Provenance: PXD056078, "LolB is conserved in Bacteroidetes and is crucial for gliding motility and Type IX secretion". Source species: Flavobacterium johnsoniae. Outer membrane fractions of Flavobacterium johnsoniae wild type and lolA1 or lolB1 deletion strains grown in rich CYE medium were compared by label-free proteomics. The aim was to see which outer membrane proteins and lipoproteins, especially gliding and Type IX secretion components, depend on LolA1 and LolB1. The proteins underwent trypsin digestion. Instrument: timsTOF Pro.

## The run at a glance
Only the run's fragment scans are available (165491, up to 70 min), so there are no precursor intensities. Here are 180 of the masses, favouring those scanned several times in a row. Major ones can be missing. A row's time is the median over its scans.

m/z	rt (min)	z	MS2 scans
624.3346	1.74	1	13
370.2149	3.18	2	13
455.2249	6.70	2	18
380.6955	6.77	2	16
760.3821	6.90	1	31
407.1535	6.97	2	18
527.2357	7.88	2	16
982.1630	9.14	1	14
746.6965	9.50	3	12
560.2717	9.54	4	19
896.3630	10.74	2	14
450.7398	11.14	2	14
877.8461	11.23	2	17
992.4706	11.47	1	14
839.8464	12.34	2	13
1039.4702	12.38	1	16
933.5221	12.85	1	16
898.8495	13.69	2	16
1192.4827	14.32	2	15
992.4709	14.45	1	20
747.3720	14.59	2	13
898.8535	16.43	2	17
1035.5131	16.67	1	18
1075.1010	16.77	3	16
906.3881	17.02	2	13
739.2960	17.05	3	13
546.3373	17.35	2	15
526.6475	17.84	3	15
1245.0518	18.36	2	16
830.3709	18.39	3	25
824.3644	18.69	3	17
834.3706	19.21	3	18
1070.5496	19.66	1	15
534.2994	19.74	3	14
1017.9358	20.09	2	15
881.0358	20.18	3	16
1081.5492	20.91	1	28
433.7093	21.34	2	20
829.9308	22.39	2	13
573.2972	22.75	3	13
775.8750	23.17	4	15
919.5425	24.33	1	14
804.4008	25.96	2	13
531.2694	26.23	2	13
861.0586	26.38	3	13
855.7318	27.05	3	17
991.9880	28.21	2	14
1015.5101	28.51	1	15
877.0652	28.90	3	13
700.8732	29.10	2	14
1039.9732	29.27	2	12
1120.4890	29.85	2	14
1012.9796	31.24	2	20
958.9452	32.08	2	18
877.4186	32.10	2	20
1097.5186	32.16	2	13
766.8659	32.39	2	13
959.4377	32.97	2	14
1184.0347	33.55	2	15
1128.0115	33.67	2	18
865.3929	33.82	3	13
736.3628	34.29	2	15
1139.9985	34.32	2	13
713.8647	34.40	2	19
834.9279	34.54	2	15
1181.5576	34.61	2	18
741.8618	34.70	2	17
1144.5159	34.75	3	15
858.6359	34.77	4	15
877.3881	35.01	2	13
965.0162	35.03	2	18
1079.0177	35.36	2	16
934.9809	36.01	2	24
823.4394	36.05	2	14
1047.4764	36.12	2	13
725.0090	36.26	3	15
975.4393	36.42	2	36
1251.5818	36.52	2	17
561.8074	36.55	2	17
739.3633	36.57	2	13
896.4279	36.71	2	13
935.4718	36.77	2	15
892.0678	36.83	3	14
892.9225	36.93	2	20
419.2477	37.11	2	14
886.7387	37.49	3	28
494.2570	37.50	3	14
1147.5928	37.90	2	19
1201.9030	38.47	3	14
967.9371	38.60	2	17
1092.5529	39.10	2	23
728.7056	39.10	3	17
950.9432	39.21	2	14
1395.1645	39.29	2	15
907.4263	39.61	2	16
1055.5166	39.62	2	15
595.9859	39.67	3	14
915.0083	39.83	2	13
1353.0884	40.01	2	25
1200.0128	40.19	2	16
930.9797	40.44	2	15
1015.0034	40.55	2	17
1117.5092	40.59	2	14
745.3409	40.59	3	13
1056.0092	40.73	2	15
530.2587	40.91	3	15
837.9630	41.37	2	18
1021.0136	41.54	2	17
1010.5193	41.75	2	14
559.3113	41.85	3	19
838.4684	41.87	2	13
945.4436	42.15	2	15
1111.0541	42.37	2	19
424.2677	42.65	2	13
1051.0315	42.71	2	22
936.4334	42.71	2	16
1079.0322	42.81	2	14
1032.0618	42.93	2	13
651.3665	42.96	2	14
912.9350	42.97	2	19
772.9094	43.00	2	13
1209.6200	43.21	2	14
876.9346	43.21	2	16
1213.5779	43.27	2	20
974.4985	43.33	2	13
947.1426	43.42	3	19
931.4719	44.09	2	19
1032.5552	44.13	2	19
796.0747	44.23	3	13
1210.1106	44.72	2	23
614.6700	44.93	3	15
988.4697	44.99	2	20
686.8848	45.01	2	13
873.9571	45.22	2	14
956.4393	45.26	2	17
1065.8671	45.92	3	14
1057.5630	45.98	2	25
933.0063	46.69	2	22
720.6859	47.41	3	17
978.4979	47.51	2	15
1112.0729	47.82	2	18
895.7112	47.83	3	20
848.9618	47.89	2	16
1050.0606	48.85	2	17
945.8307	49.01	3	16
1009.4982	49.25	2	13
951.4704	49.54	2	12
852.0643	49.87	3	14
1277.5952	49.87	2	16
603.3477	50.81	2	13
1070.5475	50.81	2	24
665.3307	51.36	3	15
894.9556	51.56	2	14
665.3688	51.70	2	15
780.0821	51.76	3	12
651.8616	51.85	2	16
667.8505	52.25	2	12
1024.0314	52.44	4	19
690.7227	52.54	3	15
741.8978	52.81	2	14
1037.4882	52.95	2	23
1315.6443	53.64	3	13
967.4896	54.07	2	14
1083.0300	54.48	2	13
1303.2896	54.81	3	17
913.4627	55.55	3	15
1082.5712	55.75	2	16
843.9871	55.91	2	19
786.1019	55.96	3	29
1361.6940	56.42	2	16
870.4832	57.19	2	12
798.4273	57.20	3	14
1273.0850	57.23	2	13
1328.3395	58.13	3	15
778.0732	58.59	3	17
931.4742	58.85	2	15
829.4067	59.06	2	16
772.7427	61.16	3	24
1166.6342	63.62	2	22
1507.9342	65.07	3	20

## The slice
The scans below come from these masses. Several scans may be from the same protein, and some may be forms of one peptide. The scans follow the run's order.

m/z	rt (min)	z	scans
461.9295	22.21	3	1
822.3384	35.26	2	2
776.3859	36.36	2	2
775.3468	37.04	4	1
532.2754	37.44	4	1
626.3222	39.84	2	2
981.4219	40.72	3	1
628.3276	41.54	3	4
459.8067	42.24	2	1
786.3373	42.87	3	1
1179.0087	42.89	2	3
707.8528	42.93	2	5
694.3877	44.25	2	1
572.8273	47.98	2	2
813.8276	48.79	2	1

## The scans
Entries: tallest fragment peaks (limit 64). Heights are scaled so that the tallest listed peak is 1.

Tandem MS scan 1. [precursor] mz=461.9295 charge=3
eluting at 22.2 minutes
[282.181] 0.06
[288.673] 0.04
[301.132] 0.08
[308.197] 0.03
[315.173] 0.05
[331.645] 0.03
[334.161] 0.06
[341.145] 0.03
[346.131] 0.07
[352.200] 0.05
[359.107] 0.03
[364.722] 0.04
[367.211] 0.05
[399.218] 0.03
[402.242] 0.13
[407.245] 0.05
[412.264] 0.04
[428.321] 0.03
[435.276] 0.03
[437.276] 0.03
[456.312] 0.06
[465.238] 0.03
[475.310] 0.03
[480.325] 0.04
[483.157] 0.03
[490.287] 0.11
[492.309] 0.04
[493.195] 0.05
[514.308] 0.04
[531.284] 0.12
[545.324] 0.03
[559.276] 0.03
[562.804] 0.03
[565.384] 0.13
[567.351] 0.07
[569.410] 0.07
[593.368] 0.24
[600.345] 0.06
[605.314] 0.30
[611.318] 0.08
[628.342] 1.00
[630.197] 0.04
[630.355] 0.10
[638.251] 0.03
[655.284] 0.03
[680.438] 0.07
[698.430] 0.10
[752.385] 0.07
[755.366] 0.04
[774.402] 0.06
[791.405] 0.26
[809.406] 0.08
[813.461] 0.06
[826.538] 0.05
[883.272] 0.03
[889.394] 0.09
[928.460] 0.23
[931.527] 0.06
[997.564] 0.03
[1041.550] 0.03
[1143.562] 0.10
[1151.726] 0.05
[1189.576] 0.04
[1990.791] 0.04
Marked peaks:
402.24 y3 +QVR
531.28 y4 +E
628.34 y5 +P
791.41 y6 +Y
928.46 y7 +H
1041.55 y8 +I
456.31 b4
593.37 b5 +H
611.32 y5-NH3
562.80 y9-H2O++
288.67 b5-NH3++
428.32 a4
First choice: KITIHYPEQVR 99%
Protein: NADH-quinone oxidoreductase subunit I (nuoI, A0A1M5H5T6)

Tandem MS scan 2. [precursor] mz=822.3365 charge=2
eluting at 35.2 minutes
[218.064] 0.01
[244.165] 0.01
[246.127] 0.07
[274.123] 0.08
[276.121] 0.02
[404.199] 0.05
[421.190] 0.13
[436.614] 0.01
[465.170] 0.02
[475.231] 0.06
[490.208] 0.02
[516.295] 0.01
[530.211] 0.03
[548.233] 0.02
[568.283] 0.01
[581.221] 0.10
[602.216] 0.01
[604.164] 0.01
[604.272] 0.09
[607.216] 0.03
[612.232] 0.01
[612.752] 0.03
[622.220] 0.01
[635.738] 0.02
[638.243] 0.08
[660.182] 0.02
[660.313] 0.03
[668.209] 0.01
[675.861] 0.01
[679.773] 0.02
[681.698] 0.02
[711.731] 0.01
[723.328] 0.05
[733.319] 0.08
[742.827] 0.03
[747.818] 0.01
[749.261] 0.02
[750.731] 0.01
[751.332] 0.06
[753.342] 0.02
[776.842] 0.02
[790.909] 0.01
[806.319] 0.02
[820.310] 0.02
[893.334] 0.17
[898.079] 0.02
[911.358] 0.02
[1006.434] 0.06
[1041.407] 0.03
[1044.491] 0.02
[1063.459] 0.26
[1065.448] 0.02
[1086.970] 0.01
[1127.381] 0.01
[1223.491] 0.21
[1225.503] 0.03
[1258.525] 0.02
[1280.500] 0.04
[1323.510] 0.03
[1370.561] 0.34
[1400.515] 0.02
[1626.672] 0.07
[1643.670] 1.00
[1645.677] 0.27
Marked peaks:
244.17 y2 +PK
404.20 y3 +C[Carbamidomethyl]
475.23 y4 +A
604.27 y5 +E
733.32 y6 +E
893.33 y7 +C[Carbamidomethyl]
1006.43 y8 +L
1063.46 y9 +G
1223.49 y10 +C[Carbamidomethyl]
1370.56 y11 +F
274.12 b2 +C[Carbamidomethyl]I
421.19 b3 +F
581.22 b4 +C[Carbamidomethyl]
638.24 b5 +G
751.33 b6 +L
911.36 b7 +C[Carbamidomethyl]
1400.52 b11
246.13 a2
723.33 a6
1643.67 prec
First choice: C[Carbamidomethyl]IFC[Carbamidomethyl]GLC[Carbamidomethyl]EEAC[Carbamidomethyl]PK 99%
Protein: NADH-quinone oxidoreductase subunit I (nuoI, A0A1M5H5T6)

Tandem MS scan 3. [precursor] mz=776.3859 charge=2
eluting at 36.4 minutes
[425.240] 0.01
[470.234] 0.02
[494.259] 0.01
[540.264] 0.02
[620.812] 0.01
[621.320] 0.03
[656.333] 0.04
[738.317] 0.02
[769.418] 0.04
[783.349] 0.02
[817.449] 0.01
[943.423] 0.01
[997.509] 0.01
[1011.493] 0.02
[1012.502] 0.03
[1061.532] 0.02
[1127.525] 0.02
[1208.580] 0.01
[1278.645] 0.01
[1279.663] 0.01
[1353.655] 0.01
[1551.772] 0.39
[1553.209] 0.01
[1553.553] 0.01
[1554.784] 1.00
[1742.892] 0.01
Marked peaks: none made
First choice: no reliable match

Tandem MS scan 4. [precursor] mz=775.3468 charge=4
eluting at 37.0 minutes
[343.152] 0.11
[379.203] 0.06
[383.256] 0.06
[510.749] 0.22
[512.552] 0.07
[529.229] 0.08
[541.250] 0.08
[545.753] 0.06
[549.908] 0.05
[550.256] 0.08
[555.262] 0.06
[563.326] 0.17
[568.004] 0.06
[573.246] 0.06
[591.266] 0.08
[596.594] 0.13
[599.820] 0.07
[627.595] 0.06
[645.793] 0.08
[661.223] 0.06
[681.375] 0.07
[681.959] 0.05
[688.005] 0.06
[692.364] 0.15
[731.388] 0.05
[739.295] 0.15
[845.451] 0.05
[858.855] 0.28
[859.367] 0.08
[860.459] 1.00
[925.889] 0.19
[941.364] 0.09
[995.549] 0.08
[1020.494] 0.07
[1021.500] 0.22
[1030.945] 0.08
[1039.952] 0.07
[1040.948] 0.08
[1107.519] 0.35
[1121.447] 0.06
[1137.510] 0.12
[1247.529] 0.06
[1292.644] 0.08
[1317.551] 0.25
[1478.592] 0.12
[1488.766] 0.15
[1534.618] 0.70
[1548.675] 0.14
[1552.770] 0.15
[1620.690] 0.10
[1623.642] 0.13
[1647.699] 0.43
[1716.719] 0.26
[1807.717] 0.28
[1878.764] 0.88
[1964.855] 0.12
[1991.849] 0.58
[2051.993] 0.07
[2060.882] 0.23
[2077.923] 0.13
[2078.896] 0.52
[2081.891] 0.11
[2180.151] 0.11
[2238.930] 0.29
Marked peaks:
379.20 y3 +TMK
563.33 y5 +AI
692.36 y6 +E
860.46 y8 +PA
1020.49 y9 +C[Carbamidomethyl]
510.75 y9++
1107.52 y10 +S
529.23 b4
573.25 b9++
1317.55 b11 +TA
739.30 b12++ +C[Carbamidomethyl]
1534.62 b13 +G
1647.70 b14 +L
549.91 b14+++
1807.72 b15 +C[Carbamidomethyl]
1878.76 b16 +A
1991.85 b17 +L
2078.90 b18 +S
1039.95 b18++
2238.93 b19 +C[Carbamidomethyl]
545.75 y10-NH3++
2060.88 b18-H2O
1030.95 b18-H2O++
First choice: RDEQGRENC[Carbamidomethyl]TAC[Carbamidomethyl]GLC[Carbamidomethyl]ALSC[Carbamidomethyl]PAEAITMK 99%
Protein: NADH-quinone oxidoreductase subunit I (nuoI, A0A1M5H5T6)

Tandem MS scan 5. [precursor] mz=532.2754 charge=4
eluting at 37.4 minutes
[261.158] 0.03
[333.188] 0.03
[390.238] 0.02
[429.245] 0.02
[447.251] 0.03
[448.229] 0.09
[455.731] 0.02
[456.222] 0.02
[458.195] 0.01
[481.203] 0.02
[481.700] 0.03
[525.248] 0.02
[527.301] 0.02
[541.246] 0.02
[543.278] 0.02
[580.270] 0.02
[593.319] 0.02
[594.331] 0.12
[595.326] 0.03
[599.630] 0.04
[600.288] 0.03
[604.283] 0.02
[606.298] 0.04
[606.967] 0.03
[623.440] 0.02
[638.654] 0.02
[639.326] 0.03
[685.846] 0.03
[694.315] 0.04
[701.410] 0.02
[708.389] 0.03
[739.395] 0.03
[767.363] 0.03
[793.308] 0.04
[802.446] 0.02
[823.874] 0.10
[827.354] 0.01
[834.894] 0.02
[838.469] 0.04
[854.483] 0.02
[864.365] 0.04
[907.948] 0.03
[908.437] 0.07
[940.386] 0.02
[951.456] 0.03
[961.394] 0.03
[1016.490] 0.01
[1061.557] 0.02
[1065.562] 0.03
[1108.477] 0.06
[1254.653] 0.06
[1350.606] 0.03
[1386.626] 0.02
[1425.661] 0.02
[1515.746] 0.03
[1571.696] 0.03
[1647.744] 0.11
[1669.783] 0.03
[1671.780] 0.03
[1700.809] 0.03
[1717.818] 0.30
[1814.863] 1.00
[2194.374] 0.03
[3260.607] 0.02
Marked peaks:
390.24 y3 +KDK
447.25 y4 +G
594.33 y5 +F
854.48 y7 +FI
1254.65 y10 +RED
1717.82 y14
1814.86 y15 +P
907.95 y15++
638.65 y16+++ +V
429.25 y4-H2O
1700.81 y14-NH3
1515.75 b13-NH3
First choice: VLVPANYDREDFIFGKDK 90%
Protein: NADH-quinone oxidoreductase subunit I (nuoI, A0A1M5H5T6)

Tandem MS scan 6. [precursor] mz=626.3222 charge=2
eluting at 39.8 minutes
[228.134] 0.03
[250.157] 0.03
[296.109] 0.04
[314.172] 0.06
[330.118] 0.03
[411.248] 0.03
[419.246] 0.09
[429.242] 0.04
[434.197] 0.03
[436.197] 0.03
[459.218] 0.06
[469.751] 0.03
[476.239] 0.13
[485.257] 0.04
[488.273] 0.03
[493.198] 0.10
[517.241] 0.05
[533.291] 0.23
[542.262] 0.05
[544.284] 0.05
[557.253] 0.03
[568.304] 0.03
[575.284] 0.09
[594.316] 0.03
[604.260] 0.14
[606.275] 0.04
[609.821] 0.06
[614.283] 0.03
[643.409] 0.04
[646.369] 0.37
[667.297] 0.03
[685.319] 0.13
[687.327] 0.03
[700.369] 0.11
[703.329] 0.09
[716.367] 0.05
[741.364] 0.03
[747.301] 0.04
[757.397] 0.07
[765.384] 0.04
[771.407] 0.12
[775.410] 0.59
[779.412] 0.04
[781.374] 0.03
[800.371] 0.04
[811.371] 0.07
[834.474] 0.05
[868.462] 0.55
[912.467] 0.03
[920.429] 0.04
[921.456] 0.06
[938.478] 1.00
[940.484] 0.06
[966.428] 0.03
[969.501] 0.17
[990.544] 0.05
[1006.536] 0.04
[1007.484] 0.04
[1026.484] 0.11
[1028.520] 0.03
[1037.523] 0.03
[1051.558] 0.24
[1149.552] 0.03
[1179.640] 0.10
Marked peaks:
419.25 y3 +MLR
533.29 y4 +N
646.37 y5 +I
775.41 y6 +E
938.48 y7 +Y
469.75 y7++
1051.56 y8 +I
314.17 b3 +AEI
606.28 b5 +YE
757.40 y6-H2O
921.46 y7-NH3
459.22 b4-H2O
228.13 internal IN
First choice: AEIYEINMLR 99%
Protein: NADH-quinone oxidoreductase subunit I (nuoI, A0A1M5H5T6)

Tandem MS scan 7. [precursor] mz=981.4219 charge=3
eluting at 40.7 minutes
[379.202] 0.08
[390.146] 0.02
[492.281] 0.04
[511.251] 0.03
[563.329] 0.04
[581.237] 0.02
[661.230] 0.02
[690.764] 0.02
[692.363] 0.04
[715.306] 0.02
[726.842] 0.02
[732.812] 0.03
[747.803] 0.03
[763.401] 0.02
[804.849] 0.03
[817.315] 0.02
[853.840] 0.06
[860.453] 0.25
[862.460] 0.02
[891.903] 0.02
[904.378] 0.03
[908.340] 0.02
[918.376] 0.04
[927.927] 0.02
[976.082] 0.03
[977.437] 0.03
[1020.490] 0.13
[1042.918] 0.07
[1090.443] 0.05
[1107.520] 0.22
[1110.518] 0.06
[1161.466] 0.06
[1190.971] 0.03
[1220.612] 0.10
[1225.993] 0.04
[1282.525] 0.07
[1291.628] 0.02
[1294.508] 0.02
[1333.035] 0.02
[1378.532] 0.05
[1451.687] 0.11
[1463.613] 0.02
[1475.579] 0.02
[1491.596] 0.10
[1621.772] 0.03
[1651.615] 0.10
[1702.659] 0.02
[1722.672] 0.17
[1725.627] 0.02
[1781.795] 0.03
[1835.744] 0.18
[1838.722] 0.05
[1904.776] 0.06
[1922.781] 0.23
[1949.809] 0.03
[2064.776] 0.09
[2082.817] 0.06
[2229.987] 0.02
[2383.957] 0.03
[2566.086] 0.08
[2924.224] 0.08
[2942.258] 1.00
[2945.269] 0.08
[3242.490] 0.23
Compared with scan 4, this peptide measures about 156.11 Da lighter. Shared peaks include scan 4's y3, y5, y6, y8, y9 and y10. Moved by the same mass: that scan's b13 to 1378.53 (b12 here), b14 to 1491.60 (b13 here), b15 to 1651.62 (b14 here), b16 to 1722.67 (b15 here), b17 to 1835.74 (b16 here).
Marked peaks:
379.20 y3 +TMK
492.28 y4 +I
563.33 y5 +A
692.36 y6 +E
763.40 y7 +A
860.45 y8 +P
1020.49 y9 +C[Carbamidomethyl]
1107.52 y10 +S
1220.61 y11 +L
1291.63 y12 +A
1451.69 y13 +C[Carbamidomethyl]
1621.77 y15 +GL
1781.80 y16 +C[Carbamidomethyl]
977.44 y18++ +TA
715.31 b6
1090.44 b9 +NC[Carbamidomethyl]T
1161.47 b10 +A
581.24 b10++
1378.53 b12 +C[Carbamidomethyl]G
1491.60 b13 +L
1651.62 b14 +C[Carbamidomethyl]
1722.67 b15 +A
1835.74 b16 +L
918.38 b16++
1922.78 b17 +S
2082.82 b18 +C[Carbamidomethyl]
1225.99 b22++
1282.53 b23++ +I
1333.04 b24++ +T
817.32 b14-H2O++
1904.78 b17-H2O
2064.78 b18-H2O
2942.26 prec
390.15 internal TAC[Carbamidomethyl]G
First choice: DEQGRENC[Carbamidomethyl]TAC[Carbamidomethyl]GLC[Carbamidomethyl]ALSC[Carbamidomethyl]PAEAITMK 99%
Protein: NADH-quinone oxidoreductase subunit I (nuoI, A0A1M5H5T6)

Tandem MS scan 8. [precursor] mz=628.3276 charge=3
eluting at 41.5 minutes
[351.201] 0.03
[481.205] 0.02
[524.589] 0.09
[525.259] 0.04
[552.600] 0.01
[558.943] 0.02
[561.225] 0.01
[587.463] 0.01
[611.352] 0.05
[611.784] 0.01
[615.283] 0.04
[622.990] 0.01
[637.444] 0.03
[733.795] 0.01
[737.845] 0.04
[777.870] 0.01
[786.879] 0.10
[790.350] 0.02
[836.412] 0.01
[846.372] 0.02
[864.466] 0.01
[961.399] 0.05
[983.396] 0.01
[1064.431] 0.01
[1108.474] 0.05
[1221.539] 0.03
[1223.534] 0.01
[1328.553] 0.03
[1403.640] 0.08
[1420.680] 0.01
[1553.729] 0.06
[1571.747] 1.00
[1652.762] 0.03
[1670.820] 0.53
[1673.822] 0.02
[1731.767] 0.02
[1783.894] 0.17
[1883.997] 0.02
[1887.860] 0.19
Marked peaks:
351.20 y3 +FGK
611.35 y5 +FI
1403.64 y11
737.85 y12++ +A
1571.75 y13 +P
524.59 y13+++
1670.82 y14 +V
1783.89 y15 +L
1553.73 y13-H2O
777.87 y13-NH3++
561.23 internal PANYD
First choice: VLVPANYDREDFIFGK 90%
Protein: NADH-quinone oxidoreductase subunit I (nuoI, A0A1M5H5T6)

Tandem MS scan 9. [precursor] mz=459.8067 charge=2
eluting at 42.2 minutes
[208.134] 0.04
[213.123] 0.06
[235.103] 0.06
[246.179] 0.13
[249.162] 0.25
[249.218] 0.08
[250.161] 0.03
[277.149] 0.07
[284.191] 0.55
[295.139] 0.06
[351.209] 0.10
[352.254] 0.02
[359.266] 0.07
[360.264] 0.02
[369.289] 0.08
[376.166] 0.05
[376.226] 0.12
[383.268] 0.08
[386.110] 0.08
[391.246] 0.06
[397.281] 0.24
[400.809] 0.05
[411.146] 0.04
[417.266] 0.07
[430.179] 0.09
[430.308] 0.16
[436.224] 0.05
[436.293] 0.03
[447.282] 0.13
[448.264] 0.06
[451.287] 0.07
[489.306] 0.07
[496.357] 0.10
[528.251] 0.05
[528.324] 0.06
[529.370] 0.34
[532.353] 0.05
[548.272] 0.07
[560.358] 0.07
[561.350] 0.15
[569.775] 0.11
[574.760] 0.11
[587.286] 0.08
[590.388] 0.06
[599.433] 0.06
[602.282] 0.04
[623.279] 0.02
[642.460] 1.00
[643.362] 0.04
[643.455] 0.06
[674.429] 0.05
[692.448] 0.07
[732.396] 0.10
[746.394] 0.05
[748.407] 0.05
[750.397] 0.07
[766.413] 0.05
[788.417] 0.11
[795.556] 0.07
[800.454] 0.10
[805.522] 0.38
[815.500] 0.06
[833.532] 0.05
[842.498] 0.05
Marked peaks:
246.18 y2 +VK
359.27 y3 +I
430.31 y4 +A
529.37 y5 +V
642.46 y6 +L
805.52 y7 +Y
489.31 b4
249.16 a2
451.29 prec-NH3++
376.23 internal YLV
383.27 internal VAIV
397.28 internal LVAI
First choice: LYLVAIVK 99%
Protein: NADH-quinone oxidoreductase subunit I (nuoI, A0A1M5H5T6)

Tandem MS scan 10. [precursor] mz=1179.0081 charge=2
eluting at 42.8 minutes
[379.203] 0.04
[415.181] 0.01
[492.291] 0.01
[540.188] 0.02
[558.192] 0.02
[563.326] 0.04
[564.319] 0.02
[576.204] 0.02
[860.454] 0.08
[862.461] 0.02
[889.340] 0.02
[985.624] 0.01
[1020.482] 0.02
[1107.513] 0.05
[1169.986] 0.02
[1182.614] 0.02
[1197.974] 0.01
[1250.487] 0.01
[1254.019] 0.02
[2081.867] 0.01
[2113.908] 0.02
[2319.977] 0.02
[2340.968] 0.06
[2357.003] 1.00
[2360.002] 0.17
Compared with scan 7, this peptide measures about 585.24 Da lighter. Shared peaks include scan 7's y3, y4, y5, y8, y9 and y10. Shifted by that mass: scan 7's b16 to 1250.49 (b11 here).
Marked peaks:
379.20 y3 +TMK
492.29 y4 +I
563.33 y5 +A
860.45 y8 +PAE
1020.48 y9 +C[Carbamidomethyl]
1107.51 y10 +S
2113.91 y19
576.20 b5
1250.49 b11
558.19 b5-H2O
1169.99 prec-H2O++
2357.00 prec
First choice: ENC[Carbamidomethyl]TAC[Carbamidomethyl]GLC[Carbamidomethyl]ALSC[Carbamidomethyl]PAEAITMK 90%
Protein: NADH-quinone oxidoreductase subunit I (nuoI, A0A1M5H5T6)

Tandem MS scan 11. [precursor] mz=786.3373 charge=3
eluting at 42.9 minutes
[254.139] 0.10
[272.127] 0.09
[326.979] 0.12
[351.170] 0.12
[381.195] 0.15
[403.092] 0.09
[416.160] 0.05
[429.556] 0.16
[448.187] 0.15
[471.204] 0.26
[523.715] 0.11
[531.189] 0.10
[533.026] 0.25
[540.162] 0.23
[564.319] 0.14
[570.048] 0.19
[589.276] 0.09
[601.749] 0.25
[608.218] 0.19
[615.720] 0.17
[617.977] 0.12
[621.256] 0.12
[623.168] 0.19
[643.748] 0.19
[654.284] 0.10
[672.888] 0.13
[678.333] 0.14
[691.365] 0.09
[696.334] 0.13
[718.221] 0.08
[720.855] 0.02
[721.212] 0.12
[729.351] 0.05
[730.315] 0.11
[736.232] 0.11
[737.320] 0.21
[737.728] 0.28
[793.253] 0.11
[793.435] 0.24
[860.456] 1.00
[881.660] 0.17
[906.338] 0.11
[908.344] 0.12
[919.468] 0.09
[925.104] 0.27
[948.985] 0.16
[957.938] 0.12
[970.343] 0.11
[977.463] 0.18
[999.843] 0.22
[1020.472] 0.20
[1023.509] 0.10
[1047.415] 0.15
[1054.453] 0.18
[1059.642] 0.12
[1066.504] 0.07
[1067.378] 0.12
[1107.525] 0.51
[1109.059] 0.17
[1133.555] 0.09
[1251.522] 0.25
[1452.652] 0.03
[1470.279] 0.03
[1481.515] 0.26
The same neutral mass as scan 10, in a different charge state and at about the same time. The peaks in common include scan 10's y8, y9 and y10.
Marked peaks:
860.46 y8
1020.47 y9 +C[Carbamidomethyl]
1107.53 y10 +S
977.46 y18++
736.23 b6
793.25 b7 +G
906.34 b8 +L
718.22 b6-H2O
416.16 internal SC[Carbamidomethyl]PA
First choice: ENC[Carbamidomethyl]TAC[Carbamidomethyl]GLC[Carbamidomethyl]ALSC[Carbamidomethyl]PAEAITMK 90%
Protein: NADH-quinone oxidoreductase subunit I (nuoI, A0A1M5H5T6)

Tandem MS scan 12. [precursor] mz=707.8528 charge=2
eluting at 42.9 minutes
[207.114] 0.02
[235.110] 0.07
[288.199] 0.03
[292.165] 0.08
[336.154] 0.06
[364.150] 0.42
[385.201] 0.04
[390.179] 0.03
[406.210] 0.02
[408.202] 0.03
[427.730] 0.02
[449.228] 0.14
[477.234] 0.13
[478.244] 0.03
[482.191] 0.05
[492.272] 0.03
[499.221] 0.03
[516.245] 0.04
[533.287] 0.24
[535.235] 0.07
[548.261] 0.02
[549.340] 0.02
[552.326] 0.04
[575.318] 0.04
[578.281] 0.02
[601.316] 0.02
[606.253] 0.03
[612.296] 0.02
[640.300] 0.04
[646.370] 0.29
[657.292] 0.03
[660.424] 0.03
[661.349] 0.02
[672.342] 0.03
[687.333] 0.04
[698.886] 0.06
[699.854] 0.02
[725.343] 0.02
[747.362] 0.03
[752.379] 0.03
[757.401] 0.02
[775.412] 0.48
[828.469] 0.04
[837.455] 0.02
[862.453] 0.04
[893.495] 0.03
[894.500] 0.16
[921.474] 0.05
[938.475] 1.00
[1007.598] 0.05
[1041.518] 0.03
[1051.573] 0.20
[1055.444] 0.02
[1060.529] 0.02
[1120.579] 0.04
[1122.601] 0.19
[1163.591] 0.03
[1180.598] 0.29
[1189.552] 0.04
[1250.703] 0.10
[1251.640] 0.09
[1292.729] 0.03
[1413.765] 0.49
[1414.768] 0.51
Compared with scan 6, this peptide measures about 163.06 Da heavier. Shared peaks include that scan's y4, y5, y6 and y7. Shifted by that mass: scan 6's b3 to 477.23 (b4 here).
Marked peaks:
288.20 y2 +LR
533.29 y4 +NM
646.37 y5 +I
775.41 y6 +E
938.48 y7 +Y
1180.60 y9 +EI
1251.64 y10 +A
235.11 b2 +YA
364.15 b3 +E
477.23 b4 +I
640.30 b5 +Y
757.40 y6-H2O
207.11 a2
336.15 a3
First choice: YAEIYEINMLR 99%
Protein: NADH-quinone oxidoreductase subunit I (nuoI, A0A1M5H5T6)

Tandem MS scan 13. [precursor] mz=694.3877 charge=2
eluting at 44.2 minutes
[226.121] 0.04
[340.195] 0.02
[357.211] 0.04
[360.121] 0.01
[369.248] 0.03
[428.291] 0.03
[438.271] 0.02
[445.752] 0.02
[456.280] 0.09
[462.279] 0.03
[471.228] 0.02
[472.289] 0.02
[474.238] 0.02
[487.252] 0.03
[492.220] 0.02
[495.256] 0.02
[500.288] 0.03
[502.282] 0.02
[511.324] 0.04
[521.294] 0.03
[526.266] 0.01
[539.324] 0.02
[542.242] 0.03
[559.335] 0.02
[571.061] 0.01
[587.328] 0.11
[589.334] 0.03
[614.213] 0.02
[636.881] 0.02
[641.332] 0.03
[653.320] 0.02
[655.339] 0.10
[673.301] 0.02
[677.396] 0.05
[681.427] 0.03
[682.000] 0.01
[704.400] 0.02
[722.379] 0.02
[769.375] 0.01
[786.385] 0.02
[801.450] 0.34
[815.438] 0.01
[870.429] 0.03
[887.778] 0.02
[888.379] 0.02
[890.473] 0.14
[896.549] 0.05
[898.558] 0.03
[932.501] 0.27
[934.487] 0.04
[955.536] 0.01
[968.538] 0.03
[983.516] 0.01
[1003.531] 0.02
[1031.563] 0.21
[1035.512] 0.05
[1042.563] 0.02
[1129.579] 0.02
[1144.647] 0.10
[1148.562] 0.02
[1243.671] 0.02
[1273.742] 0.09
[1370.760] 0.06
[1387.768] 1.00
Marked peaks:
462.28 y4
704.40 y6 +LE
801.45 y7 +P
932.50 y8 +M
1031.56 y9 +V
1144.65 y10 +L
636.88 y11++ +K
357.21 b3 +DKL
456.28 b4 +V
587.33 b5 +M
226.12 b2-H2O
438.27 b4-H2O
1387.77 prec
471.23 internal MPLE
First choice: DKLVMPLEMAIK 99%
Protein: NADH-quinone oxidoreductase subunit I (nuoI, A0A1M5H5T6)

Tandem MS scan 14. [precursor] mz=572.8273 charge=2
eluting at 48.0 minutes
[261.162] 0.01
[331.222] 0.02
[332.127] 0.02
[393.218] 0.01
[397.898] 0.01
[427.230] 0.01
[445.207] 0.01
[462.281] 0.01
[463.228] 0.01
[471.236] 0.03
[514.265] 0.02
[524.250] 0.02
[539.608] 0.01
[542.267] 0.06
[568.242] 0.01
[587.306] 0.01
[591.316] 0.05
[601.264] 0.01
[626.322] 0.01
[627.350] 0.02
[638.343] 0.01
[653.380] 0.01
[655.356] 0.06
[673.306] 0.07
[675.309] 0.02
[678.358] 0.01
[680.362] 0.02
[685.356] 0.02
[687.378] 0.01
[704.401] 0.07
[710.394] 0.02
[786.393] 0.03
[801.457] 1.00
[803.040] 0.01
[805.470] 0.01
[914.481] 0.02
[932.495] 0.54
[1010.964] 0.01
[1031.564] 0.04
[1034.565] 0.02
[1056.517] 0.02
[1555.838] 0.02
Relative to scan 13, the neutral mass is about 243.12 Da lighter. Recurring here: scan 13's y4, y6, y7, y8 and y9.
Marked peaks:
462.28 y4
591.32 y5 +E
704.40 y6 +L
801.46 y7 +P
932.50 y8 +M
1031.56 y9 +V
687.38 y6-NH3
914.48 y8-H2O
332.13 internal EMA
542.27 internal PLEMA
First choice: LVMPLEMAIK 99%
Protein: NADH-quinone oxidoreductase subunit I (nuoI, A0A1M5H5T6)

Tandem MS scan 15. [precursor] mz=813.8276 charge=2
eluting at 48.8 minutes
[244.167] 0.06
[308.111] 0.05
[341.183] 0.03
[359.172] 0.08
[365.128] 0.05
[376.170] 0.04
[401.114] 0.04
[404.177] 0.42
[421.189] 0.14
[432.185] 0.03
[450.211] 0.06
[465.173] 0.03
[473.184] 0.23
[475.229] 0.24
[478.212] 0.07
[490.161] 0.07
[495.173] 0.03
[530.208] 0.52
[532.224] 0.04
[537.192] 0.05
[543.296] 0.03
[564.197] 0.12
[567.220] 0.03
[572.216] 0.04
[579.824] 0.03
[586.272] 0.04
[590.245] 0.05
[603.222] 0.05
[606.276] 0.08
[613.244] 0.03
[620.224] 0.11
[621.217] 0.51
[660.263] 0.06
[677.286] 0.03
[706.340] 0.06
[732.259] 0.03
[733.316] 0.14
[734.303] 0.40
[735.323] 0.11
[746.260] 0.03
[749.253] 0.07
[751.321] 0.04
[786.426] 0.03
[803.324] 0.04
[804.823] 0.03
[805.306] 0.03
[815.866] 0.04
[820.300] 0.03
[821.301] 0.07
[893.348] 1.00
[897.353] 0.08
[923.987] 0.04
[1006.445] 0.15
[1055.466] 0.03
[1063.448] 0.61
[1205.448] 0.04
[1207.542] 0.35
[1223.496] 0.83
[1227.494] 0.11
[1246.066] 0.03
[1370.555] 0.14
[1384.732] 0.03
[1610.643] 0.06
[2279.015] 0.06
Relative to scan 2, this peptide measures about 17.02 Da lighter. Shared peaks include scan 2's y2, y4, y6, y7, y8, y9, y10 and y11. Shifted by that mass: that scan's b4 to 564.20, b5 to 621.22, b6 to 734.30.
Marked peaks:
244.17 y2 +PK
475.23 y4 +AC[Carbamidomethyl]
733.32 y6 +EE
893.35 y7 +C[Carbamidomethyl]
1006.45 y8 +L
1063.45 y9 +G
532.22 y9++
1223.50 y10 +C[Carbamidomethyl]
1370.56 y11 +F
564.20 b4
621.22 b5 +G
734.30 b6 +L
586.27 y5-H2O
1205.45 b10-H2O
376.17 a3
804.82 prec-H2O++
805.31 prec-NH3++
365.13 internal FC[Carbamidomethyl]G
421.19 internal IFC[Carbamidomethyl]
478.21 internal IFC[Carbamidomethyl]G
490.16 internal C[Carbamidomethyl]EEA
First choice: C[Pyro-carbamidomethyl]IFC[Carbamidomethyl]GLC[Carbamidomethyl]EEAC[Carbamidomethyl]PK 75%; or none of these 25%
Protein: NADH-quinone oxidoreductase subunit I (nuoI, A0A1M5H5T6), if the peptide is right

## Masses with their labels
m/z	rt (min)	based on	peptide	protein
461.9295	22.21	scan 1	KITIHYPEQVR	nuoI
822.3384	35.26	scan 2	C[Carbamidomethyl]IFC[Carbamidomethyl]GLC[Carbamidomethyl]EEAC[Carbamidomethyl]PK	nuoI
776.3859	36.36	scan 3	not assigned	-
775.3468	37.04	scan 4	RDEQGRENC[Carbamidomethyl]TAC[Carbamidomethyl]GLC[Carbamidomethyl]ALSC[Carbamidomethyl]PAEAITMK	nuoI
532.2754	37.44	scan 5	VLVPANYDREDFIFGKDK	nuoI
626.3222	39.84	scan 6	AEIYEINMLR	nuoI
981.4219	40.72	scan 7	DEQGRENC[Carbamidomethyl]TAC[Carbamidomethyl]GLC[Carbamidomethyl]ALSC[Carbamidomethyl]PAEAITMK	nuoI
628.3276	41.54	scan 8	VLVPANYDREDFIFGK	nuoI
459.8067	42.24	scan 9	LYLVAIVK	nuoI
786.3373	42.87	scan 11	ENC[Carbamidomethyl]TAC[Carbamidomethyl]GLC[Carbamidomethyl]ALSC[Carbamidomethyl]PAEAITMK	nuoI
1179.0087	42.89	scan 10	ENC[Carbamidomethyl]TAC[Carbamidomethyl]GLC[Carbamidomethyl]ALSC[Carbamidomethyl]PAEAITMK	nuoI
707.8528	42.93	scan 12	YAEIYEINMLR	nuoI
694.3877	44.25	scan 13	DKLVMPLEMAIK	nuoI
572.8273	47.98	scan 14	LVMPLEMAIK	nuoI
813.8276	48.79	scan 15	C[Pyro-carbamidomethyl]IFC[Carbamidomethyl]GLC[Carbamidomethyl]EEAC[Carbamidomethyl]PK (uncertain)	nuoI, if the peptide is right

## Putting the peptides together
- Scans 1, 2, 4, 5, 6, 7, 8, 9, 10, 11, 12, 13 and 14: 12 peptides of NADH-quinone oxidoreductase subunit I (nuoI, A0A1M5H5T6). These scans cover residues 26-33, 46-56, 70-96, 113-136 and 146-173 of its 181 residues. Scan 15 may belong here too.